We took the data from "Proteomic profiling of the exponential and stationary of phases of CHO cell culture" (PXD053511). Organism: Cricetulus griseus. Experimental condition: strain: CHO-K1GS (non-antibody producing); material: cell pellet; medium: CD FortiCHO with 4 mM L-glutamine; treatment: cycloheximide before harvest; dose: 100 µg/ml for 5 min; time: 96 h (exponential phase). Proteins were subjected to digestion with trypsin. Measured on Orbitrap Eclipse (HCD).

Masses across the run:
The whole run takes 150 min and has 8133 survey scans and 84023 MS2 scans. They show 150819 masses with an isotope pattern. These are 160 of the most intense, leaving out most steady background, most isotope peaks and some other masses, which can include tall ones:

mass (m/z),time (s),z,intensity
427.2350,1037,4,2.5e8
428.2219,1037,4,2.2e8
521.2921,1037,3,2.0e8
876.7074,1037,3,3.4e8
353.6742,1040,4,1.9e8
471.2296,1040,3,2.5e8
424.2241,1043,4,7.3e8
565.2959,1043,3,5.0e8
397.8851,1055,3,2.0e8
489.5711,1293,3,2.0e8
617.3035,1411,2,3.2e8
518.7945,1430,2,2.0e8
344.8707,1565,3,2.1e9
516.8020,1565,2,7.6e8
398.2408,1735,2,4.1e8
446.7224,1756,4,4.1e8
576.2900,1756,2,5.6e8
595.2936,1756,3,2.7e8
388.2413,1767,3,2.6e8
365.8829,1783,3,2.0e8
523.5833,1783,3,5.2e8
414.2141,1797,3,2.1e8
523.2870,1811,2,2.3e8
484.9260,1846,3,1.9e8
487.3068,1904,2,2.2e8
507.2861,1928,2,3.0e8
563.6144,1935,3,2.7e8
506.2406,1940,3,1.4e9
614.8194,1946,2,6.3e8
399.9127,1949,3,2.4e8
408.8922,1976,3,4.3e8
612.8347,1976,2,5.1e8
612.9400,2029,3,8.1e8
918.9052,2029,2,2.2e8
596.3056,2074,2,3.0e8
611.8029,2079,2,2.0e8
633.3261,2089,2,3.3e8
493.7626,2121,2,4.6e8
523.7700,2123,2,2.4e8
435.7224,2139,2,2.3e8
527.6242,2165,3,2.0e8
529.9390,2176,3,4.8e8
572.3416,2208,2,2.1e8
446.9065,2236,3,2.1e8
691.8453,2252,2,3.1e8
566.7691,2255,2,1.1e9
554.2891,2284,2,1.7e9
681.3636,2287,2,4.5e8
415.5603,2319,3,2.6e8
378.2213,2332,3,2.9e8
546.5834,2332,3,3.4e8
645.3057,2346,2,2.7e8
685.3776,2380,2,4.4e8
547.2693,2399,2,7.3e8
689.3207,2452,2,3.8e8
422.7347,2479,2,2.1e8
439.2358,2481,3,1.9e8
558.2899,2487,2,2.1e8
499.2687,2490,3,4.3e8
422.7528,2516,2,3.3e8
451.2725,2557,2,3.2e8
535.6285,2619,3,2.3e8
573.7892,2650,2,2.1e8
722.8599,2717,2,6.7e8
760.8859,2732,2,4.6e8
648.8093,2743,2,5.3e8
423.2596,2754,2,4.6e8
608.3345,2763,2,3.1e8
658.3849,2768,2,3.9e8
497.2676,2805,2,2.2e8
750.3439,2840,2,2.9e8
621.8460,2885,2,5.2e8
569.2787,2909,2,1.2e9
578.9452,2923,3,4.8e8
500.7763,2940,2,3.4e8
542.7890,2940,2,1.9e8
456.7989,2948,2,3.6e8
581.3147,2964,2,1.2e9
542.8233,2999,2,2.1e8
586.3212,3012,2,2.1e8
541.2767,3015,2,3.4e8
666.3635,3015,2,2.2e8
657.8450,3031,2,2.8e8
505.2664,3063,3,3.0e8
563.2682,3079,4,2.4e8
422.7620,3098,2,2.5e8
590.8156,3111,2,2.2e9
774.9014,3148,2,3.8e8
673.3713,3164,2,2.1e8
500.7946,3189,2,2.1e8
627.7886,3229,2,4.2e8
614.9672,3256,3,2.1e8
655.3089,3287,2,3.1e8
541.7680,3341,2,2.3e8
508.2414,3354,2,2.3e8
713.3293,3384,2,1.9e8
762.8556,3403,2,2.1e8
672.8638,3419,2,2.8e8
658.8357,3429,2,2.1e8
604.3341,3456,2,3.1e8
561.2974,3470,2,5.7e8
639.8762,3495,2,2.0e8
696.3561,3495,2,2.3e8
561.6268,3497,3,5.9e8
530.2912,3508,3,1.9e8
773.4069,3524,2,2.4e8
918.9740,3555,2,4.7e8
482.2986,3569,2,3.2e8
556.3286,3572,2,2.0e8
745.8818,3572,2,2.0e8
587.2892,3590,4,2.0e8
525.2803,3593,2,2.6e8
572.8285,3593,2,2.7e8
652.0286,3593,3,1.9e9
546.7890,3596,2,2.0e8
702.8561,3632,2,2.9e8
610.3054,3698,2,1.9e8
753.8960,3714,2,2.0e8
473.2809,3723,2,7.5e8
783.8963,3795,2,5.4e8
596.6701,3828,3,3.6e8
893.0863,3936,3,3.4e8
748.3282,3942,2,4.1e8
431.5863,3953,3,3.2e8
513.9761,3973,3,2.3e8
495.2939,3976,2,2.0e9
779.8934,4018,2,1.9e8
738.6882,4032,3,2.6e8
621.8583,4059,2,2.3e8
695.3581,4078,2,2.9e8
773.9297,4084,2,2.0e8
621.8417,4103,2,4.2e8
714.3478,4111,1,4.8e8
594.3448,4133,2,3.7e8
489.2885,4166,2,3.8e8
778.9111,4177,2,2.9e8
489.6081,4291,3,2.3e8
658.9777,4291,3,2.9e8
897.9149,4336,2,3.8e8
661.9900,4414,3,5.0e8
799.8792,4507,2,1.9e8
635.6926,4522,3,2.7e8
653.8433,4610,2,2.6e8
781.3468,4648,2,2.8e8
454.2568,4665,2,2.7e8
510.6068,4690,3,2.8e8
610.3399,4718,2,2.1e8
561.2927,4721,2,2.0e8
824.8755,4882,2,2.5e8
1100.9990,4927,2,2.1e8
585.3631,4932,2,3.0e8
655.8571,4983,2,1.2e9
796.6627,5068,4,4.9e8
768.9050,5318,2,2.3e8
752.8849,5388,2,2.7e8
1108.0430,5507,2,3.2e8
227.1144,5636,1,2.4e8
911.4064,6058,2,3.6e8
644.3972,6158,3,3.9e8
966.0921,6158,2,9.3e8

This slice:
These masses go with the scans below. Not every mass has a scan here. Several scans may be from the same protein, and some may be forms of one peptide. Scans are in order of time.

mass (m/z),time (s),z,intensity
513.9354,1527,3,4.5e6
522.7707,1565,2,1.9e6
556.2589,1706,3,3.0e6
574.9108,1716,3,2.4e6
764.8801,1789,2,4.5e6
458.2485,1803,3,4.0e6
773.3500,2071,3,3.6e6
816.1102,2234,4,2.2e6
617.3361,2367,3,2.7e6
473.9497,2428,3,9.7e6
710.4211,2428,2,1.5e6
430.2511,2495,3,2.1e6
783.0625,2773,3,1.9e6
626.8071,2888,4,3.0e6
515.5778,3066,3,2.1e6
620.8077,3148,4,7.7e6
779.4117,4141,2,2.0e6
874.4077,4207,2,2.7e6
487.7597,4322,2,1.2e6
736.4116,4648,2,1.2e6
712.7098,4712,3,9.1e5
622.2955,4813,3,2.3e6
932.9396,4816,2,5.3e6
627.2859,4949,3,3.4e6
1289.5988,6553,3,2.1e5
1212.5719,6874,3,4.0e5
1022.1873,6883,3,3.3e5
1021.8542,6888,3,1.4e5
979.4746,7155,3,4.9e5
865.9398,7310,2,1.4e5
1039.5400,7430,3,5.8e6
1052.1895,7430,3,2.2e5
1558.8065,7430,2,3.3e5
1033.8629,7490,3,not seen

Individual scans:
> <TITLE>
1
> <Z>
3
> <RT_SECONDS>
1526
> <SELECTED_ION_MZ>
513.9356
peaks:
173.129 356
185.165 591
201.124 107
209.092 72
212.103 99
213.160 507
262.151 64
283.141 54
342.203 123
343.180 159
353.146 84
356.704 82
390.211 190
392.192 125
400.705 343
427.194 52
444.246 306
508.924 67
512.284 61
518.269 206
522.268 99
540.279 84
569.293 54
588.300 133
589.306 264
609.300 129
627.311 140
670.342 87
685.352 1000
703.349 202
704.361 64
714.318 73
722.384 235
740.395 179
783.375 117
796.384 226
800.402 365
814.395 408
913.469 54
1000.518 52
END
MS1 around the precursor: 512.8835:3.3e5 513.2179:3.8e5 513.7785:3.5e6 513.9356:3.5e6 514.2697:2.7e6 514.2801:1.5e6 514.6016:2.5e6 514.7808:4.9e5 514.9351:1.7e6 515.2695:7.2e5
Ions assigned:
  800.402 y7
  173.129 a2
  400.705 y7 2+
  589.306 y5
  722.384 b7-H2O
  518.269 y4
  703.349 y6
  390.211 y3
  740.395 b7
  627.311 b6
  609.300 b6-H2O
  392.192 y7-NH3 2+
  783.375 y7-NH3
  201.124 b2
  522.268 b5-H2O
  212.103 internal PN
  670.342 y12 2+
  540.279 b5
  262.151 y2
  512.284 a5
  569.293 y10 2+
  283.141 internal PNA
  427.194 internal TTHS
  1000.518 y9
Peptide matches:
#1 SLTTHSIPNAQQSR (0.99)
From: Spermatogenesis associated, serine-rich 2 (Spats2, A0A8C2LTY8)
Probably mixed in: LVEPGSPAEK, charge 2, m/z 513.78; its peaks: b2 213.160, b3 342.203, y4 444.246, y6 588.300, y7 685.352, y8 814.395, y9 913.469

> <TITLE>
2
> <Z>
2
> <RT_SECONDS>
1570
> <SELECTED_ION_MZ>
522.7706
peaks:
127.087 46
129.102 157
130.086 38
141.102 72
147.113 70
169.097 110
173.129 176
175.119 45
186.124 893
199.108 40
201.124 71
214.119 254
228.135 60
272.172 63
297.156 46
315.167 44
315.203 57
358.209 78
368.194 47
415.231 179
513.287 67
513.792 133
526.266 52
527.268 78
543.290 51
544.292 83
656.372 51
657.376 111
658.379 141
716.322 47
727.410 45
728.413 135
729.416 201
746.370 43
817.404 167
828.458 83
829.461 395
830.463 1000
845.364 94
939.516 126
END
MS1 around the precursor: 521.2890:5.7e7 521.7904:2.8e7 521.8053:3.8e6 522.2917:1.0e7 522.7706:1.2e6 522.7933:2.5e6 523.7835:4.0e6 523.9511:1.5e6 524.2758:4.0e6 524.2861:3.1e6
Ions assigned:
  817.404 y7
  228.135 b2
  175.119 y1
  746.370 y6
Peptide matches:
#1 VQAAEEELR (0.90)
From: Golgin subfamily A member 4 isoform X2 (Golga4, A0A9J7FX88)
Probably mixed in: NVTAIQGPGGK, charge 2, m/z 521.29; its peaks: y1 147.113, b2 214.119, b3 315.167, y4 358.209, y5 415.231, y6 543.290, y7 656.372, y8 727.410, y9 828.458

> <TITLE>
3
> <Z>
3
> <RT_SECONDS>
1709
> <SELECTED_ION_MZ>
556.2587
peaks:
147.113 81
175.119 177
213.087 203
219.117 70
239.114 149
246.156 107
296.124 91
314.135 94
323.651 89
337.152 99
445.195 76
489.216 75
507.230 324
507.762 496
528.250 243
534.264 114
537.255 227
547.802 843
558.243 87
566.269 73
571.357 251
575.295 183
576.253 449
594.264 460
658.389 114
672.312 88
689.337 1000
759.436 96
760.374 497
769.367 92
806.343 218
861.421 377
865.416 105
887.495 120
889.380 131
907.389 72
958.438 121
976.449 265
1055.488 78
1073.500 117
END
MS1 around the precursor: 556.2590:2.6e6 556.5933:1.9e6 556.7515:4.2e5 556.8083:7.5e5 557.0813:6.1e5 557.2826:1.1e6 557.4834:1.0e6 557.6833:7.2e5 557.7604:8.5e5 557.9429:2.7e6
Ions assigned:
  689.337 y6
  760.374 y7
  594.264 b6
  576.253 b6-H2O
  861.421 y8
  507.230 b5
  976.449 y9
  528.250 y10-H2O 2+
  537.255 y10 2+
  806.343 b8
  213.087 internal PD
  575.295 y5
  175.119 y1
  239.114 b2
  889.380 b9-H2O
  958.438 y9-H2O
  1073.500 y10
  314.135 internal PDT
  296.124 internal PDT-H2O
  672.312 y6-NH3
  1055.488 y10-H2O
  445.195 b9-H2O 2+
  489.216 b5-H2O
  566.269 a6
  907.389 b9
Peptide matches:
#1 HTGPNSPDTAND(-18.01)GFVR (0.85)
#2 anything else (0.15)
From: Heterogeneous nuclear ribonucleoprotein H isoform X11 (Hnrnph1, A0A8C2M2Q2)

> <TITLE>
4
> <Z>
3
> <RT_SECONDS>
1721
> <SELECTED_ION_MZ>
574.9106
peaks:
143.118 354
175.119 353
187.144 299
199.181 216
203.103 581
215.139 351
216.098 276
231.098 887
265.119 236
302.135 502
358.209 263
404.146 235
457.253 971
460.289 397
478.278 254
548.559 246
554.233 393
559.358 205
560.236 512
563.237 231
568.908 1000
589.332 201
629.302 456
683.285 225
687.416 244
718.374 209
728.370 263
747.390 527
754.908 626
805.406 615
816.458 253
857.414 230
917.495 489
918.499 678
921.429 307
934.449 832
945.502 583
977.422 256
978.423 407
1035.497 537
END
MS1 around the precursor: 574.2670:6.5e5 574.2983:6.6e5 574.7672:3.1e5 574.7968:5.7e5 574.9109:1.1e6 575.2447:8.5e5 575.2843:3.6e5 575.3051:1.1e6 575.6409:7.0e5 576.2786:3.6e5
Ions assigned:
  568.908 p-H2O 3+
  175.119 y1
  478.278 y4
Peptide matches:
#1 HTGPNSPDTANDGFVR with a calcium ion in place of two protons (+37.947 Da); the site is not settled (0.40)
#2 anything else (0.60)
From: Heterogeneous nuclear ribonucleoprotein H isoform X11 (Hnrnph1, A0A8C2M2Q2), if the peptide is right

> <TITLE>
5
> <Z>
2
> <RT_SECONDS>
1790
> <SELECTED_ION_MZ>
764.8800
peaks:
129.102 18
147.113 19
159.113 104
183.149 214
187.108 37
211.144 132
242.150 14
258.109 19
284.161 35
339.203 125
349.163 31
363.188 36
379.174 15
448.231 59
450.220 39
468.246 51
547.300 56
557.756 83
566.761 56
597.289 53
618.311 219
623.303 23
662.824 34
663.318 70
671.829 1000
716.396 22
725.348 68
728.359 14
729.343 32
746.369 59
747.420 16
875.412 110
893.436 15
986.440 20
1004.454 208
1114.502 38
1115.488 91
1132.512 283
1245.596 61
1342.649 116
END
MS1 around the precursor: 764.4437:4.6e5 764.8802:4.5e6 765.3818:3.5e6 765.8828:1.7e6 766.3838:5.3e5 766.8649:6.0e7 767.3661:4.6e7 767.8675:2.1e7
Ions assigned:
  671.829 y12 2+
  1132.512 y10
  618.311 y6
  183.149 internal PI-CO
  1004.454 y9
  211.144 internal PI
  339.203 internal PIQ
  1342.649 y12
  875.412 y8
  159.113 a2
  1115.488 y10-NH3
  557.756 y10-H2O 2+
  663.318 y12-NH3 2+
  725.348 internal PIQEEQ
  1245.596 y11
  746.369 y7
  566.761 y10 2+
  597.289 internal PIQEE
  468.246 internal PIQE
  450.220 y4
  1114.502 y10-H2O
  187.108 b2
  363.188 y3
  284.161 b3
  662.824 y12-H2O 2+
  729.343 y7-NH3
  623.303 y11 2+
  986.440 y9-H2O
  147.113 y1
  258.109 internal QE
  129.102 y1-H2O
  893.436 b8-H2O
  728.359 y7-H2O
  242.150 internal IQ
Peptide matches:
#1 SVPIQEEQPASSEK (0.99)
From: Spermatogenesis associated, serine-rich 2 (Spats2, A0A8C2LTY8)

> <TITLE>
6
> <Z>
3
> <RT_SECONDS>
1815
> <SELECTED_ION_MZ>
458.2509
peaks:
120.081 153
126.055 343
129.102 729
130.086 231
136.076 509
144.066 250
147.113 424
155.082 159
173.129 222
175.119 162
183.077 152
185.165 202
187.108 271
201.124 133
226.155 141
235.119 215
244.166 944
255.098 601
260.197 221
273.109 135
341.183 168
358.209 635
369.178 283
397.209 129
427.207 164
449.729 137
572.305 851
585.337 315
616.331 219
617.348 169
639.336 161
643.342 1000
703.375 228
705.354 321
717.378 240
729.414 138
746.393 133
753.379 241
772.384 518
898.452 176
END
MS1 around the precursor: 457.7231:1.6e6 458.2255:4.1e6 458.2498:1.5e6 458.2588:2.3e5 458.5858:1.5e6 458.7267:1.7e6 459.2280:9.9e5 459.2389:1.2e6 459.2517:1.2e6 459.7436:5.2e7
Ions assigned:
  129.102 y1-H2O
  147.113 y1
  130.086 y1-NH3
  260.197 y2
  617.348 y5
  427.207 b7-H2O 2+
  746.393 y6
Peptide matches:
#1 LKQEQEDLELK (0.90)
From: Golgin subfamily A member 4 isoform X2 (Golga4, A0A9J7FX88)

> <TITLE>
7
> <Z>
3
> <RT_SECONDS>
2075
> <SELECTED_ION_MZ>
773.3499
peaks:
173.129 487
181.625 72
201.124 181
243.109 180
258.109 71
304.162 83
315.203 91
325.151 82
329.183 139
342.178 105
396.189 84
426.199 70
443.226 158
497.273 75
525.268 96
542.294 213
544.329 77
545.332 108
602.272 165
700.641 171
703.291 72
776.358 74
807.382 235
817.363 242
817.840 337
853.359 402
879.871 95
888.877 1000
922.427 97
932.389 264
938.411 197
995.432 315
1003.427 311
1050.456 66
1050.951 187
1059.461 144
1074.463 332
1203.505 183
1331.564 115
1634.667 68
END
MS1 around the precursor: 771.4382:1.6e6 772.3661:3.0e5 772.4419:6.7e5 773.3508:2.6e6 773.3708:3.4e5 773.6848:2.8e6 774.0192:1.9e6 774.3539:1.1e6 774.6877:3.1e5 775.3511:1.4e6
Ions assigned:
  888.877 y17 2+
  173.129 a2
  853.359 y16 2+
  817.840 y15 2+
  1074.463 y10
  995.432 y19 2+
  1003.427 y9
  932.389 y8
  817.363 y7
  542.294 b5
  938.411 y18 2+
  1050.951 y20-NH3 2+
  1203.505 y11
  201.124 b2
  243.109 internal QN
  602.272 y5
  443.226 b4
  1059.461 y20 2+
  329.183 b3
  1331.564 y12
  342.178 internal QNV
  525.268 b5-NH3
  879.871 y17-H2O 2+
  258.109 internal EQ
  426.199 b4-NH3
  1634.667 y15
  1050.456 y20-H2O 2+
Peptide matches:
#1 SIQNVAASSEQEAADSQGC(+57.02)THK (0.99)
From: Golgin subfamily A member 4 isoform X2 (Golga4, A0A9J7FX88)

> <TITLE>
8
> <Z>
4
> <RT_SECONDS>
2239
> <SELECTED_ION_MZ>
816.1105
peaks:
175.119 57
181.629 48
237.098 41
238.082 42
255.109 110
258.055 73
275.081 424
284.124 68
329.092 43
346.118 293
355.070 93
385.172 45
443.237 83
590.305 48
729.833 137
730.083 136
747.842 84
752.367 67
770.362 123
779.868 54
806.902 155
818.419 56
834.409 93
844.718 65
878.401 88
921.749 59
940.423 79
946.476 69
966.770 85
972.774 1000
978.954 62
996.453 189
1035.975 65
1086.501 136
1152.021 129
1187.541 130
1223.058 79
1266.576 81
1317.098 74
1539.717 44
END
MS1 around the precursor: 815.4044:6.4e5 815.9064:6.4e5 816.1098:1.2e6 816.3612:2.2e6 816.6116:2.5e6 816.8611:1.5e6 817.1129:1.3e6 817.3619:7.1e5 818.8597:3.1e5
Ions assigned:
  972.774 y27 3+
  275.081 b2
  346.118 b3
  996.453 y28 3+
  729.833 y27 4+
  730.083 y27 4+ iso1
  1086.501 y19 2+
  1187.541 y21 2+
  1152.021 y20 2+
  770.362 y13 2+
  834.409 y14 2+
  878.401 y24 3+
  443.237 y4
  1266.576 y23 2+
  1223.058 y22 2+
  940.423 y26 3+
  1317.098 y24 2+
  258.055 b2-NH3
  946.476 y8
  284.124 internal PGE
  1035.975 y18 2+
  844.718 y23 3+
  978.954 y17 2+
  175.119 y1
  818.419 y7
  590.305 y5
  385.172 internal PGET
  1539.717 y13
  329.092 b3-NH3
Peptide matches:
#1 NC(+57.02)APGETSAAMTNSSDKPC(+57.02)QAHQEVFPGNR (0.99)
From: Spermatogenesis associated, serine-rich 2 (Spats2, A0A8C2LTY8)

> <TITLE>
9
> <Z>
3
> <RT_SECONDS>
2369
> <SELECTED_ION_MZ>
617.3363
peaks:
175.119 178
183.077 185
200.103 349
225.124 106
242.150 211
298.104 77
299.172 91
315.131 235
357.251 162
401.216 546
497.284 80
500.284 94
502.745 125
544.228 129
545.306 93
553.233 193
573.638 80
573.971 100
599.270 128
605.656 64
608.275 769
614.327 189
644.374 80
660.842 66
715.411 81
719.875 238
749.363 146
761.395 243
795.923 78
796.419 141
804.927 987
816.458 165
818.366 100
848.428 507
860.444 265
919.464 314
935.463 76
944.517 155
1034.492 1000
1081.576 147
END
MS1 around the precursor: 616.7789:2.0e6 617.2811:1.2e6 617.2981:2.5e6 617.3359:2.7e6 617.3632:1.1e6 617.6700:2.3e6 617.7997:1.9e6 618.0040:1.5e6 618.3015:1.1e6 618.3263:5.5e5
Ions assigned:
  804.927 y14 2+
  860.444 y15-NH3 2+
  719.875 y12 2+
  242.150 b2
  175.119 y1
  816.458 y7
  944.517 y8
  1081.576 y9
  796.419 y14-NH3 2+
  225.124 b2-NH3
  545.306 y4
  299.172 b3
  715.411 y6
  644.374 y5
  795.923 y14-H2O 2+
  660.842 y11-NH3 2+
Peptide matches:
#1 LQGLTQQHQTAVEQLR (0.99)
From: Golgin subfamily A member 4 isoform X2 (Golga4, A0A9J7FX88)
Probably mixed in: AQDASFNVPER, charge 2, m/z 617.30; its peaks: b2 200.103, b3 315.131, y3 401.216, y4 500.284, y5 614.327, y6 761.395, y7 848.428, y8 919.464, y9 1034.492

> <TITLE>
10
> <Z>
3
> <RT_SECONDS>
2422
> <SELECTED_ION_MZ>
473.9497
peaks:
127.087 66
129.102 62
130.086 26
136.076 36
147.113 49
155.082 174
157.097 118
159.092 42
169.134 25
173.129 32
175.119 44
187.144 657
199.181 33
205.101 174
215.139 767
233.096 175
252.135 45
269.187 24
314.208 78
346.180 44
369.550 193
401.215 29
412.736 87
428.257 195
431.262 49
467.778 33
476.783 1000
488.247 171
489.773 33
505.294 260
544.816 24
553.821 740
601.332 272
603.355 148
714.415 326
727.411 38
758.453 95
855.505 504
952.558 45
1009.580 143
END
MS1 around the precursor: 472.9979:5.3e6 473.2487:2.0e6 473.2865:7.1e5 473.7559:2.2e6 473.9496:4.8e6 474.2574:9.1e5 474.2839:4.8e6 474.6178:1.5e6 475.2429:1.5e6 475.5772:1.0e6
Ions assigned:
  476.783 y9 2+
  215.139 b2
  553.821 y11 2+
  187.144 a2
  855.505 y8
  505.294 y10 2+
  428.257 y8 2+
  369.550 y11 3+
  155.082 internal PG
  603.355 y12 2+
  1009.580 y10
  758.453 y7
  314.208 b3
  127.087 internal PG-CO
  129.102 y1-H2O
  147.113 y1
  952.558 y9
  252.135 internal PGP
  467.778 y9-H2O 2+
  130.086 y1-NH3
  544.816 y11-H2O 2+
Peptide matches:
#1 TLVPGPPGSTRPLK (0.99)
From: peptidylprolyl isomerase (Fkbp8, G3H495)
Probably mixed in: TMIISPER, charge 2, m/z 473.76; its peaks: y1 175.119, b2 233.096, b3 346.180, y3 401.215, y4 488.247, y5 601.332, y6 714.415

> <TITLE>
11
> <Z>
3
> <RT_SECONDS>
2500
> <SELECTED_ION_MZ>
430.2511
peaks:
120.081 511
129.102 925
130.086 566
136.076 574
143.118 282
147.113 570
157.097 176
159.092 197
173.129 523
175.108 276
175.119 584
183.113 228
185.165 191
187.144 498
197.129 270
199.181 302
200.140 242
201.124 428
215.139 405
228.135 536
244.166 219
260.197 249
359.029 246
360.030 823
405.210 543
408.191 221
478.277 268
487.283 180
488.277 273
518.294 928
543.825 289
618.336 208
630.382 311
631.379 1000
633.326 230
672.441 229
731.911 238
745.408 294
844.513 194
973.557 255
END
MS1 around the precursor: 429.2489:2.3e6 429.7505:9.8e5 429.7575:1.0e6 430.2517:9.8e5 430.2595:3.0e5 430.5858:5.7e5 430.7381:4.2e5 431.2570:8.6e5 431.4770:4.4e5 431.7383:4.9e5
Ions assigned:
  129.102 y1-H2O
  147.113 y1
  130.086 y1-NH3
  543.825 y9 2+
  175.108 a2
  478.277 y8-H2O 2+
  973.557 y8
  260.197 y2
  844.513 y7
  487.283 y8 2+
Peptide matches:
#1 TTIEEDKIVLK (0.99)
From: protein-histidine N-methyltransferase (Setd3, G3HIW3)

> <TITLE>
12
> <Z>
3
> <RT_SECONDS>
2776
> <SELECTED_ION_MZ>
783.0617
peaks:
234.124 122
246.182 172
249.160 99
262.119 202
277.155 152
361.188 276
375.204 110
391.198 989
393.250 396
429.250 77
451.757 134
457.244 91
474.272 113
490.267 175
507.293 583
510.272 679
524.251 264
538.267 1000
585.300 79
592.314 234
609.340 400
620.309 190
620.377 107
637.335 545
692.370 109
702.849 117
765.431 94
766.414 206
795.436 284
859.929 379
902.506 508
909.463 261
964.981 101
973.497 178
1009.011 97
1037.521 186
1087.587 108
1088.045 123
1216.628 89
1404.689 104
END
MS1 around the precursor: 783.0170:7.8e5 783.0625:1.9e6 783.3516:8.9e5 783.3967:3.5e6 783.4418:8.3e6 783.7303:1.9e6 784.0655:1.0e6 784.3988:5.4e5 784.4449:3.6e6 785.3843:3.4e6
Ions assigned:
  902.506 y8
  859.929 y16 2+
  909.463 y17 2+
  1037.521 y20 2+
  973.497 y18 2+
  451.757 y8 2+
  1088.045 y21 2+
  702.849 y13 2+
  692.370 y6
  1087.587 y10
  1404.689 y13
  964.981 y18-NH3 2+
  1009.011 y19 2+
  1216.628 y11
Peptide matches:
#1 ATTGAQVSNLGMENAPLSSTNKR (0.99)
From: Spermatogenesis associated, serine-rich 2 (Spats2, A0A8C2LTY8)

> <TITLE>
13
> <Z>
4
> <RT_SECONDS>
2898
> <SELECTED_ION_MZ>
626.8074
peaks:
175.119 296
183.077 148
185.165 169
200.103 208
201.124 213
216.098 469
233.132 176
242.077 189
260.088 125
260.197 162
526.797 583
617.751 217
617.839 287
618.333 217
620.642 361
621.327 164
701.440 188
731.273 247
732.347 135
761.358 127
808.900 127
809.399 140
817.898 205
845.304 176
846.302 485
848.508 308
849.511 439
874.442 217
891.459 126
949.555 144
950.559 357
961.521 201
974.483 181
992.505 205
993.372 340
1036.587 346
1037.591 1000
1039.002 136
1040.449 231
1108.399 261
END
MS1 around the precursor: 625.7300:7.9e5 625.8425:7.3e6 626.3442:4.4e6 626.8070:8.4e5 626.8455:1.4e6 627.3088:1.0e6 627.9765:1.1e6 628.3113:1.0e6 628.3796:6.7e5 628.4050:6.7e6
Ions assigned:
  175.119 y1
  874.442 y14 2+
  200.103 b2
  817.898 y13 2+
  974.483 y16 2+
  183.077 b2-NH3
  809.399 y13-H2O 2+ iso1
  1039.002 y17 2+
  761.358 y12 2+
  808.900 y13-H2O 2+
Peptide matches:
#1 AQEVEAELLESHQEETQQLHR (0.90)
From: Golgin subfamily A member 4 isoform X2 (Golga4, A0A9J7FX88)

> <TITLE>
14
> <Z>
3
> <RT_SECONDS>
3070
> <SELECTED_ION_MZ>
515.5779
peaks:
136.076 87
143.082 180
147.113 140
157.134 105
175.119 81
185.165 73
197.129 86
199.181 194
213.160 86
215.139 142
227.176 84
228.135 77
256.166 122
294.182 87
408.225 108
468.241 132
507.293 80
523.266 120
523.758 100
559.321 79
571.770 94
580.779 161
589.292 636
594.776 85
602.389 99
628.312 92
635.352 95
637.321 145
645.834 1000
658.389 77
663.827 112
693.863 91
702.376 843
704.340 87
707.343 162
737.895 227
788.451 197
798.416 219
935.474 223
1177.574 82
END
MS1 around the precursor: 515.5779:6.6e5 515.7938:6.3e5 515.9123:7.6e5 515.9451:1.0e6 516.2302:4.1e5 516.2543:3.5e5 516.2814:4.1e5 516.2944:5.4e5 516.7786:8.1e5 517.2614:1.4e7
Ions assigned:
  707.343 y12 2+
  147.113 y1
  663.827 y11 2+
  571.770 y9 2+
  628.312 y10 2+
Peptide matches:
#1 MSALEQVDHWSNK (0.90)
From: Golgin subfamily A member 4 isoform X2 (Golga4, A0A9J7FX88)
Probably mixed in: AALLNQHYQVNFK, charge 3, m/z 515.95; its peaks: b2 143.082, b3 256.166, y2 294.182, y3 408.225, y4 507.293, y5 635.352, y6 798.416, y7 935.474, y9 1177.574

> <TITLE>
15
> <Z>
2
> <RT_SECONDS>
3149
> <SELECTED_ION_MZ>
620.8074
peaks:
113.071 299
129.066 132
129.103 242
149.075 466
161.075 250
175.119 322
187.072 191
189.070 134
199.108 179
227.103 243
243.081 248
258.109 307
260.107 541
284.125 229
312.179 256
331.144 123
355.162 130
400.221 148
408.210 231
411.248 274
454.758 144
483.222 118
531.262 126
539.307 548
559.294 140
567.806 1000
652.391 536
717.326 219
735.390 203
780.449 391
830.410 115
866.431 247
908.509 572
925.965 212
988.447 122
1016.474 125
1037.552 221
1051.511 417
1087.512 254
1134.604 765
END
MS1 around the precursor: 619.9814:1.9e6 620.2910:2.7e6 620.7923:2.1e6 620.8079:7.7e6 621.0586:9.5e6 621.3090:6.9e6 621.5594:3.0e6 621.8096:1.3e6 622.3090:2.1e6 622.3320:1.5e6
Ions assigned: -
Peptide matches: no confident match

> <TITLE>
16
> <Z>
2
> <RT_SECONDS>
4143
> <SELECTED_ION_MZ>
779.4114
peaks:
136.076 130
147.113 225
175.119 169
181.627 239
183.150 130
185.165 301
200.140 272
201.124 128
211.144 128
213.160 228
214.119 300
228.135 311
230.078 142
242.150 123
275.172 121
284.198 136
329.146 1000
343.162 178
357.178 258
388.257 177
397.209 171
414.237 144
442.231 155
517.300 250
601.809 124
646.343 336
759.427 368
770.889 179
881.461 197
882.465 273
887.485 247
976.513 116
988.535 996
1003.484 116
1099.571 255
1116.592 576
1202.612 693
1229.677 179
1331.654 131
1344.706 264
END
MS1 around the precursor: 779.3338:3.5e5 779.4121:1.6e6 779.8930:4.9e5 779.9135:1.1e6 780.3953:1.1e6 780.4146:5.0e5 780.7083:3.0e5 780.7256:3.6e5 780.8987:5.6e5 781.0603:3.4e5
Ions assigned:
  329.146 b3
  988.535 y8
  1116.592 y9
  759.427 y6
  646.343 y5
  214.119 b2
  1344.706 y11
  357.178 internal DLQ
  1099.571 y9-NH3
  517.300 y4
  887.485 y7
  147.113 y1
  1229.677 y10
  343.162 internal NDL
  388.257 y3
  442.231 b4
  414.237 a4
  230.078 internal ND
  242.150 internal LQ
  275.172 y2
Peptide matches:
#1 VNDLQTQLEELQK (0.99)
From: Golgin subfamily A member 4 isoform X2 (Golga4, A0A9J7FX88)

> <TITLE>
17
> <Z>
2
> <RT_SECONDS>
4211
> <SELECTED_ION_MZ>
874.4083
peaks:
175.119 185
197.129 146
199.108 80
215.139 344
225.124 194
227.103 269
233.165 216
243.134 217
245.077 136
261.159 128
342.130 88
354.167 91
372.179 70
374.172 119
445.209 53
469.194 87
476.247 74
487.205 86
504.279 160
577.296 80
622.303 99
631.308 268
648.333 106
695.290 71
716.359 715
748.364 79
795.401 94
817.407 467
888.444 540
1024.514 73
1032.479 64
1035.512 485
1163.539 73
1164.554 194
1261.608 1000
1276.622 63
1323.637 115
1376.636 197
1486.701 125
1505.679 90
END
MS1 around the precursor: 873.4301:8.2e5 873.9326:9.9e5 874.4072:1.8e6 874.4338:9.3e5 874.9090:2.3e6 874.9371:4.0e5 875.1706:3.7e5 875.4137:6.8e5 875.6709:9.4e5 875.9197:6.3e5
Ions assigned:
  1261.608 y11
  716.359 y6
  888.444 y8
  1035.512 y9
  817.407 y7
  215.139 a2
  227.103 internal PE
  631.308 y11 2+
  243.134 b2
  1376.636 y12
  1164.554 y10
  225.124 b2-H2O
  175.119 y1
  504.279 y4
  245.077 internal ED
  374.172 internal PEF
  622.303 y11-H2O 2+
  354.167 b3-H2O
  1505.679 y13
  342.130 internal EDP
  469.194 b4-H2O
  487.205 b4
  199.108 internal TP
  695.290 b6-H2O
  372.179 b3
  445.209 internal PEFA
Peptide matches:
#1 ELEDPEFATPDTLDR (0.99)
From: Spermatogenesis associated, serine-rich 2 (Spats2, A0A8C2LTY8)

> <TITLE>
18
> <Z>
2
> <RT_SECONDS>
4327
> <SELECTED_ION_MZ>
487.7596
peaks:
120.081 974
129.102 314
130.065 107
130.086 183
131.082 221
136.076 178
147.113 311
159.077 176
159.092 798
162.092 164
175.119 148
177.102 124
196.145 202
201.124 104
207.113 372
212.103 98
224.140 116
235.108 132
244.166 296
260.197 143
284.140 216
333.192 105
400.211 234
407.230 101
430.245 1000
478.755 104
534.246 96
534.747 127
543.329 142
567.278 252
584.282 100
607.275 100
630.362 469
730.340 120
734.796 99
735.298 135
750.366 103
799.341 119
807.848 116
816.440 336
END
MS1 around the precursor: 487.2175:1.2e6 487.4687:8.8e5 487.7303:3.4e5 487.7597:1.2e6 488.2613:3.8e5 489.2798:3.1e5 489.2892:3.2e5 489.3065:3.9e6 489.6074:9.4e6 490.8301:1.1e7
Ions assigned:
  430.245 y3
  159.092 imm W
  630.362 y5
  816.440 y6
  129.102 y1-H2O
  147.113 y1
  400.211 y6-NH3 2+
  131.082 a2
  284.140 internal PW
  130.086 y1-NH3
  159.077 b2
  543.329 y4
  333.192 y2
  201.124 internal SI
  478.755 p-H2O 2+
Peptide matches:
#1 GTWSIPWK (0.99)
From: peptidylprolyl isomerase (Fkbp8, G3H495)

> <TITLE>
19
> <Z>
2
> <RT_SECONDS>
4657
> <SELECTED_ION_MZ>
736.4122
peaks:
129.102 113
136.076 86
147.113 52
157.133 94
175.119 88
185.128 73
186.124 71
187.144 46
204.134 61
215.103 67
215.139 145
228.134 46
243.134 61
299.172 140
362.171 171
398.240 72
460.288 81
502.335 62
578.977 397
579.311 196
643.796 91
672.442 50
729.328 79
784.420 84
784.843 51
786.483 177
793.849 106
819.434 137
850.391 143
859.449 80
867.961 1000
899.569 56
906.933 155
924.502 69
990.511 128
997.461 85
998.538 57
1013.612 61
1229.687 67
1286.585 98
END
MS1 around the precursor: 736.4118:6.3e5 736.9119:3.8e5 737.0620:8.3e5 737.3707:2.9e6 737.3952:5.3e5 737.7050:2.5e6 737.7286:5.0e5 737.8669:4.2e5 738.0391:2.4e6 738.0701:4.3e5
Ions assigned:
  786.483 y7
  215.139 a2
  175.119 y1
  1229.687 y11
  502.335 y4
  243.134 b2
  1013.612 y9
  899.569 y8
  672.442 y6
Peptide matches:
#1 ELSENINAVTLLR (0.99)
From: Golgin subfamily A member 4 isoform X2 (Golga4, A0A9J7FX88)

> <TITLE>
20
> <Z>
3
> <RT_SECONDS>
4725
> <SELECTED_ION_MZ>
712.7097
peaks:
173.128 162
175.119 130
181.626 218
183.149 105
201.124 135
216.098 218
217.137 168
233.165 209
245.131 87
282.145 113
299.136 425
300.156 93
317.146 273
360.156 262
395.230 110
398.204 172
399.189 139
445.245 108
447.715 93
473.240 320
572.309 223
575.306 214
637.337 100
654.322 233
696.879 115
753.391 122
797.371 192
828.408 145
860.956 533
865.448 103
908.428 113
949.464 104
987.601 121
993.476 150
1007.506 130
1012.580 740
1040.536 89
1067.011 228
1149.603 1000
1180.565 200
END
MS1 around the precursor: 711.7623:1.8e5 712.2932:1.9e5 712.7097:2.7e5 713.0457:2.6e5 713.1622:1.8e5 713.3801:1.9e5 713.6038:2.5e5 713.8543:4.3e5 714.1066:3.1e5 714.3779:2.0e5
Ions assigned:
  1149.603 y11
  860.956 y16 2+
  299.136 b3-H2O
  473.240 internal PFDL
  317.146 b3
  360.156 internal PFD
  572.309 internal PFDLV
  216.098 b2
  575.306 y11 2+
  398.204 b4-H2O
  399.189 b4-NH3
  175.119 y1
  445.245 internal TVPF
Peptide matches:
#1 TNTVPFDLVPHEDGVAVAVR (0.90)
From: Mitochondrial ubiquitin ligase activator of NFKB 1 (Mul1, A0A3L7IAE6)

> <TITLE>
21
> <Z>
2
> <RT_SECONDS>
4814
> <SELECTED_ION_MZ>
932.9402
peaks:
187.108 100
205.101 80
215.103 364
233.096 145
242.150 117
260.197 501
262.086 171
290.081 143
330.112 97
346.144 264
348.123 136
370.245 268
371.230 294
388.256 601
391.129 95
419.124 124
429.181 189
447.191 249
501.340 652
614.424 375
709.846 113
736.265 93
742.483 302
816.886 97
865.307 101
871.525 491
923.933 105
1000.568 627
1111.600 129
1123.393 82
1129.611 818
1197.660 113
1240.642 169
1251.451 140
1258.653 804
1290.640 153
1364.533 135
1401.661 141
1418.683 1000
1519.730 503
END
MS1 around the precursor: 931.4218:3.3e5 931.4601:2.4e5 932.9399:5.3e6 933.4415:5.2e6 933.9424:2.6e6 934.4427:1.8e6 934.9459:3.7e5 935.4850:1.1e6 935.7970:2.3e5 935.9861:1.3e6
Ions assigned:
  1418.683 y11
  1129.611 y9
  1258.653 y10
  501.340 y4
  1000.568 y8
  388.256 y3
  1519.730 y12
  260.197 y2
  871.525 y7
  614.424 y5
  215.103 b2
  742.483 y6
  371.230 y3-NH3
  370.245 y3-H2O
  346.144 b3
  447.191 b4
  429.181 b4-H2O
  262.086 internal TC(+57.02)
  1240.642 y10-H2O
  233.096 internal MT
  290.081 internal C(+57.02)E
  1401.661 y11-NH3
  1251.451 b10
  348.123 internal DMT
  1364.533 b11
  1111.600 y9-H2O
  419.124 internal C(+57.02)EE
  242.150 internal QL
  709.846 y11 2+
  923.933 p-H2O 2+
  865.307 b7
  187.108 a2
  330.112 internal DMT-H2O
  816.886 y13-H2O 2+
  391.129 internal TC(+57.02)E
  736.265 b6
  1123.393 b9
  205.101 internal MT-CO
Peptide matches:
#1 VDMTC(+57.02)EEEEQLLQLK (0.99)
From: peptidylprolyl isomerase (Fkbp8, G3H495)

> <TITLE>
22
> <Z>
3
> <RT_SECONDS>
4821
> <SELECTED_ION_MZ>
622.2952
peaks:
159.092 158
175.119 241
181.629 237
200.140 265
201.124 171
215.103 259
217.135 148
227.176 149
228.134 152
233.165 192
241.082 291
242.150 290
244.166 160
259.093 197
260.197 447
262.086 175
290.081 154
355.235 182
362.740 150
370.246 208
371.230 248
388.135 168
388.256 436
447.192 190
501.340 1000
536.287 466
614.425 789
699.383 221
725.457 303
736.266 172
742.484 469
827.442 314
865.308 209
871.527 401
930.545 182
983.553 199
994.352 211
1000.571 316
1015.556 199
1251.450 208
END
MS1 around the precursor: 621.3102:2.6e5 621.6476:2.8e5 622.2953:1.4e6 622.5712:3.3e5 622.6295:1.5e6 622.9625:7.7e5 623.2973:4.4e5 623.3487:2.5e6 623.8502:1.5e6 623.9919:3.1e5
Same neutral mass as scan 21, in a different charge state and at about the same time. Shared peaks include that scan's b10, y2, y3, y4, y5, y6, y7 and y8.
Ions assigned:
  501.340 y4
  614.425 y5
  742.484 y6
  260.197 y2
  388.256 y3
  871.527 y7
  1000.571 y8
  725.457 y6-NH3
  241.082 internal EE-H2O
  242.150 internal QL
  215.103 b2
  371.230 y3-NH3
  994.352 b8
  865.308 b7
  1251.450 b10
  370.246 y3-H2O
  259.093 internal EE
  447.192 b4
  355.235 internal QLL
  262.086 internal TC(+57.02)
  736.266 b6
  388.135 internal EEE
  290.081 internal C(+57.02)E
  227.176 internal LL
Peptide matches:
#1 VDMTC(+57.02)EEEEQLLQLK (0.99)
From: peptidylprolyl isomerase (Fkbp8, G3H495)

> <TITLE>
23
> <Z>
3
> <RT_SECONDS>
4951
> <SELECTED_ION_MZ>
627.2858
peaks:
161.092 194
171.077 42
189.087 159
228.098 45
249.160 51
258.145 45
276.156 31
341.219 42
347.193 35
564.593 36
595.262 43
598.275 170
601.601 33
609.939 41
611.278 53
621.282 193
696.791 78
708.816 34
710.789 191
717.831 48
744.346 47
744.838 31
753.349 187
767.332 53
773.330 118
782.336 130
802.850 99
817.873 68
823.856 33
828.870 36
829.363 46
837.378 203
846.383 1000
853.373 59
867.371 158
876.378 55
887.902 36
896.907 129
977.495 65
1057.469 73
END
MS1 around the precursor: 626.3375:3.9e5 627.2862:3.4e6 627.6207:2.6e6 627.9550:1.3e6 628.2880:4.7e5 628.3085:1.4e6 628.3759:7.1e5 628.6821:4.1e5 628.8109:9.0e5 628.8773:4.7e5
Ions assigned:
  846.383 y15 2+
  837.378 y15-H2O 2+
  161.092 a2
  621.282 p-H2O 3+
  753.349 y13 2+
  598.275 y16 3+
  189.087 b2
  896.907 y16 2+
  817.873 y14 2+
  717.831 y12 2+
  744.346 y13-H2O 2+
  258.145 y2-H2O
  228.098 b3-H2O
  171.077 b2-H2O
  564.593 y15 3+
  887.902 y16-H2O 2+
  347.193 y3
  744.838 y13-NH3 2+
  276.156 y2
Peptide matches:
#1 STGEAFVQFASQEIAEK + a calcium ion in place of two protons (+37.947 Da) (site open) (0.40)
#2 anything else (0.60)
From: Heterogeneous nuclear ribonucleoprotein H isoform X11 (Hnrnph1, A0A8C2M2Q2), if the peptide is right

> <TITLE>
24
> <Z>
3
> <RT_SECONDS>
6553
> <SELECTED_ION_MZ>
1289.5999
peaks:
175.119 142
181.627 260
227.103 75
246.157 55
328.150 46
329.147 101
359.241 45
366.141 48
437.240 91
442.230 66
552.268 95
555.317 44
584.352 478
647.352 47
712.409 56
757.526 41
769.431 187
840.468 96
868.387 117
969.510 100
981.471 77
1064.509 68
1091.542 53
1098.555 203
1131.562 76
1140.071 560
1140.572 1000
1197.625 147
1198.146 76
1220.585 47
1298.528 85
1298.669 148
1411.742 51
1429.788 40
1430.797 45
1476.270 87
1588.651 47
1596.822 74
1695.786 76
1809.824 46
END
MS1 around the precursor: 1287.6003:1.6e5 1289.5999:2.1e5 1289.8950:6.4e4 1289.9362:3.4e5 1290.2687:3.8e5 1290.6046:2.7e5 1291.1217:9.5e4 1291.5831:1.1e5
Ions assigned:
  1140.572 y22 2+ iso1
  1140.071 y22 2+
  584.352 y6
  1098.555 y11
  769.431 y8
  1298.669 y13
  1197.625 y12
  175.119 y1
  969.510 y10
  840.468 y9
  552.268 internal PPLED
  437.240 internal PPLE
  1131.562 y22-NH3 2+
  1596.822 y16
  712.409 y7
  246.157 y2
  1091.542 y21 2+
  1411.742 y14
  1588.651 b15
  359.241 y3
Peptide matches:
#1 VEDGEGEEEEDLSGLPPLEDMGQLTVEEAGQPGALAR (0.90)
From: peptidylprolyl isomerase (Fkbp8, G3H495)

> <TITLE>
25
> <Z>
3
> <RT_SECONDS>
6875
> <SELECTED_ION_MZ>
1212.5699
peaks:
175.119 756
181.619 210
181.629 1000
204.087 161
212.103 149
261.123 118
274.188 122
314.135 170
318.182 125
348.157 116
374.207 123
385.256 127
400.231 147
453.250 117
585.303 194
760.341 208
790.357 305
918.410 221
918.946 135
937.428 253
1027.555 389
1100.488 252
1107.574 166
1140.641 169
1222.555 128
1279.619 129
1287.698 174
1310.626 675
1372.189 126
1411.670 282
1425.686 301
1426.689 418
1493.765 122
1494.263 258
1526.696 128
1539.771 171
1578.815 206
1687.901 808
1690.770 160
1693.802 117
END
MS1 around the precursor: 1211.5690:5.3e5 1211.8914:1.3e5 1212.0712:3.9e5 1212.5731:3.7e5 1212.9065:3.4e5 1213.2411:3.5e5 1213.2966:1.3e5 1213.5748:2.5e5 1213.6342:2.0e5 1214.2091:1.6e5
Ions assigned:
  175.119 y1
  1310.626 y10
  790.357 b7
  1411.670 y11
  937.428 y7
  1100.488 y8
  918.410 b8
  760.341 internal PNSFWQ
  314.135 internal PSE
  1690.770 y27 2+
  1526.696 y12
  374.207 internal PYI
  274.188 y2
Peptide matches:
#1 ASPNSFWQPYIQTLPSEYDTPLYFEEEEVR (0.90)
From: protein-histidine N-methyltransferase (Setd3, G3HIW3)
Probably mixed in: LGFYGLDESDLDKVFHLPTTTFIGGQESALPLR, charge 3, m/z 1212.96; its peaks: b3 318.182, y3 385.256, y10 1027.555, y11 1140.641, y12 1287.698, y16 1687.901

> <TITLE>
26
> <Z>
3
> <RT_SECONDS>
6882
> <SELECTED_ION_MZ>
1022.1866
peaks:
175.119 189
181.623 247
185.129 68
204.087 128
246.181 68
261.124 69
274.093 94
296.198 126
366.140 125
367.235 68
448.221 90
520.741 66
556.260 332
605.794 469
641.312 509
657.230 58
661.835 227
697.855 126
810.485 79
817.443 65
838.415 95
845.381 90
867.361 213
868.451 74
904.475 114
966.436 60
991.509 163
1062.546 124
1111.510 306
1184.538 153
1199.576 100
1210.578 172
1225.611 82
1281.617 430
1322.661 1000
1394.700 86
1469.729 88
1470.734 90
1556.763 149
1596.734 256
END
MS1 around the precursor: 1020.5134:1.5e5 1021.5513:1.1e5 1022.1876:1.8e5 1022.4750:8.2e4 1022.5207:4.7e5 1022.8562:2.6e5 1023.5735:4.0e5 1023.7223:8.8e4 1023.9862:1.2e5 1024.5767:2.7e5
Ions assigned:
  1322.661 y13
  1281.617 b12
  1111.510 b10
  661.835 y13 2+
  1210.578 b11
  991.509 y10
  1556.763 y15
  1062.546 y11
  904.475 y9
  838.415 b7
  1470.734 y14 iso1
  1469.729 y14
  1394.700 b13
  1225.611 y12
  261.124 internal PY
  246.181 y2
  185.129 internal AL
  817.443 y8
Peptide matches:
#1 IPQC(+57.02)PLESDAVALLSFPYASSGENTGIVK at M+1 (0.95)
From: Protein sel-1 homolog 3 (Sel1l3, A0A8C2N8H8)

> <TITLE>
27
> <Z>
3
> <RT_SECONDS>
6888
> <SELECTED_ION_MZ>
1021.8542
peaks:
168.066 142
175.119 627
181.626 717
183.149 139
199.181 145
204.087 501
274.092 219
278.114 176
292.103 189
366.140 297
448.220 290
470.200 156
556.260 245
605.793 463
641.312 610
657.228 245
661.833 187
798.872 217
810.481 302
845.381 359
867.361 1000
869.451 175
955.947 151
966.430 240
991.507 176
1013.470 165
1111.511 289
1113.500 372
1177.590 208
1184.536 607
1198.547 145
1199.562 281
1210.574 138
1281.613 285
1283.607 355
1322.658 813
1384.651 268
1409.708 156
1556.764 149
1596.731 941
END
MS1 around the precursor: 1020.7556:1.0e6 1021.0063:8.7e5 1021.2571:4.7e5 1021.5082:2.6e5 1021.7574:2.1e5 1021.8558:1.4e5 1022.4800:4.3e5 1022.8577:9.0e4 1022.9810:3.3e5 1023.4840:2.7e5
Ions assigned:
  1322.658 y13
  1111.511 b10
  1281.613 b12
  661.833 y13 2+
  991.507 y10
  1556.764 y15
  183.149 a2
  1210.574 b11
Peptide matches:
#1 IPQC(+57.02)PLESDAVALLSFPYASSGENTGIVK (0.60)
#2 anything else (0.40)
From: Protein sel-1 homolog 3 (Sel1l3, A0A8C2N8H8), if the peptide is right

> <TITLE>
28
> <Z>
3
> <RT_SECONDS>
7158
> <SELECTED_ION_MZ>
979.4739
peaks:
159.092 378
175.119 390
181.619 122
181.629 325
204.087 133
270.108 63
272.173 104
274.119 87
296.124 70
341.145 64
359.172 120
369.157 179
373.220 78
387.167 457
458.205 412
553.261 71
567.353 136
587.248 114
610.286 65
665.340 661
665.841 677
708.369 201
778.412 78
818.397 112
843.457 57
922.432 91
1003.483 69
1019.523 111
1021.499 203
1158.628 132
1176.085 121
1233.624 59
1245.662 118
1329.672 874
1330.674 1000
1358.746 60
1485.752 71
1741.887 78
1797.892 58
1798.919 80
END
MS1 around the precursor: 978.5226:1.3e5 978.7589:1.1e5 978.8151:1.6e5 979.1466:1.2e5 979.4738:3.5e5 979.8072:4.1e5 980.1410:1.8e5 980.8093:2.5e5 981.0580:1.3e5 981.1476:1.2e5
Ions assigned:
  1330.674 y11 iso1
  1329.672 y11
  665.841 y11 2+ iso1
  665.340 y11 2+
  387.167 b3
  458.205 b4
  175.119 y1
  159.092 imm W
  369.157 b3-H2O
  359.172 a3
  587.248 b5
  274.119 internal SW
  778.412 y6
  1485.752 y13
  553.261 internal PSEPAA
  1797.892 y17
Peptide matches:
#1 (+42.01)-ASWAEPSEPAAGPSAGVPPLEDFEVLDR (0.90)
From: peptidylprolyl isomerase (Fkbp8, G3H495)

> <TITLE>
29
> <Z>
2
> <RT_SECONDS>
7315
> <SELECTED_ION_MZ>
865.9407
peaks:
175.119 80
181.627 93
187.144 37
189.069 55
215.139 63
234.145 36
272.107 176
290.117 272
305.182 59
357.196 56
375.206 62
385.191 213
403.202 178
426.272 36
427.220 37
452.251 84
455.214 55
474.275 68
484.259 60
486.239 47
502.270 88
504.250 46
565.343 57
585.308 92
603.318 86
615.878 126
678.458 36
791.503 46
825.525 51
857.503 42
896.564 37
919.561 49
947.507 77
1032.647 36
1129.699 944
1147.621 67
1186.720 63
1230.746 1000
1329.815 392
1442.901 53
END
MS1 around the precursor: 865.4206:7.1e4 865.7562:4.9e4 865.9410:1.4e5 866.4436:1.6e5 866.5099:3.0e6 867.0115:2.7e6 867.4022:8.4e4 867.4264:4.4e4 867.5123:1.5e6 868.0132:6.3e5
Ions assigned:
  947.507 y9
  1147.621 y11
  455.214 b4
  427.220 a4
Peptide matches:
#1 (-17.03)-QTELESLSSELAEALK (0.60)
#2 anything else (0.40)
From: Golgin subfamily A member 4 isoform X2 (Golga4, A0A9J7FX88), if the peptide is right
Probably mixed in: GMTLVTPLQLLLFASK, charge 2, m/z 866.51; its peaks: b2 189.069, y2 234.145, b3 290.117, y3 305.182, b4 403.202, y4 452.251, b5 502.270, b6 603.318, y7 791.503, y8 919.561, y9 1032.647, y10 1129.699, y11 1230.746, y12 1329.815, y13 1442.901

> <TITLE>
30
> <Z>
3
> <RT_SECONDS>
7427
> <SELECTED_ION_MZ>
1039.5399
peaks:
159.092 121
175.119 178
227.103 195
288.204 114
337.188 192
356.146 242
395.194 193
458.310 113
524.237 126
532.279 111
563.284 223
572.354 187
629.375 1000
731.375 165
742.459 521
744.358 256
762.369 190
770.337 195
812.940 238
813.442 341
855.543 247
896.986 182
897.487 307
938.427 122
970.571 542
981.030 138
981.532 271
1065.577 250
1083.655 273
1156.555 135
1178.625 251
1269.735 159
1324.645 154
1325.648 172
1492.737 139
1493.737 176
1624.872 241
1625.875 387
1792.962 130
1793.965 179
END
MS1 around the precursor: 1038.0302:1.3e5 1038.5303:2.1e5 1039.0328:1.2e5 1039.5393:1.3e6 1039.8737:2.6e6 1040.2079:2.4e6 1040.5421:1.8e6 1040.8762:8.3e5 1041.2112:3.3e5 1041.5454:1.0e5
Ions assigned:
  629.375 y6
  970.571 y9
  742.459 y7
  1625.875 y14 iso1
  813.442 y14 2+ iso1
  897.487 y16 2+ iso1
  1083.655 y10
  981.532 y18 2+ iso1
  744.358 b7-H2O
  855.543 y8
  356.146 internal EPE
  1624.872 y14
  812.940 y14 2+
  563.284 internal PEPAPA
  227.103 internal EP
  770.337 internal PEEWLD
  395.194 internal PEPA
  337.188 internal PAPA
  762.369 b7
  572.354 y5
  896.986 y16 2+
  1793.965 y16 iso1
  175.119 y1
  1493.737 b15 iso1
  1325.648 b13 iso1
  1269.735 y11
  1324.645 b13
  1492.737 b15
  981.030 y18 2+
  1156.555 b11
  1792.962 y16
  524.237 internal PAPEE
  159.092 imm W
  288.204 y2
  458.310 y4
  532.279 b5
Peptide matches:
#1 EFLAATEPEPAPAPAPEEWLDILGNGLLR (0.99)
From: peptidylprolyl isomerase (Fkbp8, G3H495)

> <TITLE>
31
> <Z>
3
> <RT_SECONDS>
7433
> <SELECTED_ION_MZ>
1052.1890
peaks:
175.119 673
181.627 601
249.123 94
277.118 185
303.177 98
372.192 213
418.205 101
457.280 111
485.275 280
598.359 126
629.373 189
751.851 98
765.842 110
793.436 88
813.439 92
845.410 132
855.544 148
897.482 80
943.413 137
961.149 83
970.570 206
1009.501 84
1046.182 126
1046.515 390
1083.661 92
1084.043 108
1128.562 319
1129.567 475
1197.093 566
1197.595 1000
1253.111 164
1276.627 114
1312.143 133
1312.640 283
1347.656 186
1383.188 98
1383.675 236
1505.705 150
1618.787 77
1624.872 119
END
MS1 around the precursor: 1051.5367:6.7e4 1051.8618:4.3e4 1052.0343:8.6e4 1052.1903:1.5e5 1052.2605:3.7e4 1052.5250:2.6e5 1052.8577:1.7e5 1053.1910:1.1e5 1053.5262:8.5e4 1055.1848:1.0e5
Ions assigned:
  1197.595 y22 2+ iso1
  175.119 y1
  1197.093 y22 2+
  1046.515 p-NH3 3+
  1312.640 y24 2+ iso1
  372.192 b3-H2O
  970.570 y9
  629.373 y6
  1347.656 y25 2+
  277.118 b2
  1253.111 y23-NH3 2+
  855.544 y8
  1312.143 y24 2+
  1046.182 p-H2O 3+
  1624.872 y14
  1383.188 y26 2+
  249.123 a2
  1083.661 y10
Peptide matches:
#1 EFLAATEPEPAPAPAPEEWLDILGNGLLR with a calcium ion in place of two protons (+37.947 Da) (unlocalised) (0.40)
#2 anything else (0.60)
From: peptidylprolyl isomerase (Fkbp8, G3H495), if the peptide is right

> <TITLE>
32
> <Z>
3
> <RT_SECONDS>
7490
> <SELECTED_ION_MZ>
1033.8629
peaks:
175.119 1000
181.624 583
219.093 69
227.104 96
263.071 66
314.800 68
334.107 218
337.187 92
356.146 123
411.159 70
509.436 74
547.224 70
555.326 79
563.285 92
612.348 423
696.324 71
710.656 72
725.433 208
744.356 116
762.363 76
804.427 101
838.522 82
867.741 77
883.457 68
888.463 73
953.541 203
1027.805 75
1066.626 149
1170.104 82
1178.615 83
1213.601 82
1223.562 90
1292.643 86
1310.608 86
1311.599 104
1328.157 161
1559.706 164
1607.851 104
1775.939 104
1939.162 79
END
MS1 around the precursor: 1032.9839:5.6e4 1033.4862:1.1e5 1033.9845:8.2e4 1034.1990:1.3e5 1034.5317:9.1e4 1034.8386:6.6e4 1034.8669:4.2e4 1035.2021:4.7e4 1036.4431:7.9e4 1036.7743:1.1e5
Ions assigned:
  175.119 y1
  612.348 y6
  725.433 y7
  953.541 y9
  1066.626 y10
  356.146 internal EPE
  744.356 b7-H2O
  1607.851 y14
  1775.939 y16
  804.427 y14 2+
  227.104 internal EP
  563.285 internal PEPAPA
  337.187 internal PAPA
  838.522 y8
  555.326 y5
  762.363 b7
  888.463 y16 2+
Peptide matches:
#1 EFLAATEPEPAPAPAPEEWLDILGN(-17.03)GLLR (0.35)
#2 anything else (0.65)
From: peptidylprolyl isomerase (Fkbp8, G3H495), if the peptide is right

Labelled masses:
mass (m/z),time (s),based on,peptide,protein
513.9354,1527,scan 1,SLTTHSIPNAQQSR,Spats2
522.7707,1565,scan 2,VQAAEEELR,Golga4
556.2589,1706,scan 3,HTGPNSPDTAND(-18.01)GFVR,Hnrnph1
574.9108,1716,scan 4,"HTGPNSPDTANDGFVR plus a calcium ion in place of two protons (+37.947 Da), site not determined (only a guess)","Hnrnph1, if the peptide is right"
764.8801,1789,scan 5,SVPIQEEQPASSEK,Spats2
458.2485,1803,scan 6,LKQEQEDLELK,Golga4
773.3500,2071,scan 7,SIQNVAASSEQEAADSQGC(+57.02)THK,Golga4
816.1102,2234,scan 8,NC(+57.02)APGETSAAMTNSSDKPC(+57.02)QAHQEVFPGNR,Spats2
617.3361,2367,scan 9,LQGLTQQHQTAVEQLR,Golga4
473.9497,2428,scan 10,TLVPGPPGSTRPLK,Fkbp8
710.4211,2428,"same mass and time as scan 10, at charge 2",TLVPGPPGSTRPLK,Fkbp8
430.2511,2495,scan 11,TTIEEDKIVLK,Setd3
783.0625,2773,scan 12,ATTGAQVSNLGMENAPLSSTNKR,Spats2
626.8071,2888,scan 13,AQEVEAELLESHQEETQQLHR,Golga4
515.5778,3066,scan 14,MSALEQVDHWSNK,Golga4
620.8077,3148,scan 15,no label,-
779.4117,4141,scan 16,VNDLQTQLEELQK,Golga4
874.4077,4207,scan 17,ELEDPEFATPDTLDR,Spats2
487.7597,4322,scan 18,GTWSIPWK,Fkbp8
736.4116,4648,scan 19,ELSENINAVTLLR,Golga4
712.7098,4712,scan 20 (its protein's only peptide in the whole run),TNTVPFDLVPHEDGVAVAVR,Mul1 (rests on one peptide)
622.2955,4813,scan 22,VDMTC(+57.02)EEEEQLLQLK,Fkbp8
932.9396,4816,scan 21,VDMTC(+57.02)EEEEQLLQLK,Fkbp8
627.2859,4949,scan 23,STGEAFVQFASQEIAEK + a calcium ion in place of two protons (+37.947 Da) (site open) (only a guess),"Hnrnph1, if the peptide is right"
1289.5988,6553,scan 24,VEDGEGEEEEDLSGLPPLEDMGQLTVEEAGQPGALAR,Fkbp8
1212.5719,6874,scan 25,ASPNSFWQPYIQTLPSEYDTPLYFEEEEVR,Setd3
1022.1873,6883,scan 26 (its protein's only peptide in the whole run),IPQC(+57.02)PLESDAVALLSFPYASSGENTGIVK at M+1,Sel1l3 (rests on one peptide)
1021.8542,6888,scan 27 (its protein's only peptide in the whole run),IPQC(+57.02)PLESDAVALLSFPYASSGENTGIVK (uncertain),"Sel1l3, if the peptide is right (rests on one peptide)"
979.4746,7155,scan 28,(+42.01)-ASWAEPSEPAAGPSAGVPPLEDFEVLDR,Fkbp8
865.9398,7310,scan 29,(-17.03)-QTELESLSSELAEALK (uncertain),"Golga4, if the peptide is right"
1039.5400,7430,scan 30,EFLAATEPEPAPAPAPEEWLDILGNGLLR,Fkbp8
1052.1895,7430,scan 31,"EFLAATEPEPAPAPAPEEWLDILGNGLLR, carrying a calcium ion in place of two protons (+37.947 Da) at an undetermined site (only a guess)","Fkbp8, if the peptide is right"
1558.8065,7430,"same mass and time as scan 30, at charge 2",EFLAATEPEPAPAPAPEEWLDILGNGLLR,Fkbp8
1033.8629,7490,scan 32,EFLAATEPEPAPAPAPEEWLDILGN(-17.03)GLLR (only a guess),"Fkbp8, if the peptide is right"

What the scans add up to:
- Scans 1, 5, 8, 12 and 17: 5 peptides of Spermatogenesis associated, serine-rich 2 (Spats2, A0A8C2LTY8). These scans cover residues 112-125, 159-173, 189-202, 211-233 and 419-448 of its 545 residues.
- Scans 2, 6, 7, 9, 13, 14, 16 and 19: 8 peptides of Golgin subfamily A member 4 isoform X2 (Golga4, A0A9J7FX88). These scans cover residues 686-701, 1224-1232, 1393-1405, 1475-1487, 1757-1778, 2021-2031, 2065-2085 and 2116-2128 of its 2271 residues. Scan 29 may belong here too.
- Scans 10, 18, 21, 22, 24, 28 and 30: 6 peptides of peptidylprolyl isomerase (Fkbp8, G3H495). These scans cover residues 2-95, 98-111, 250-264 and 375-382 of its 405 residues. Scans 31 and 32 may belong here too.
- Scans 11 and 25: 2 peptides of protein-histidine N-methyltransferase (Setd3, G3HIW3). These scans cover residues 166-195 and 443-453 of its 577 residues.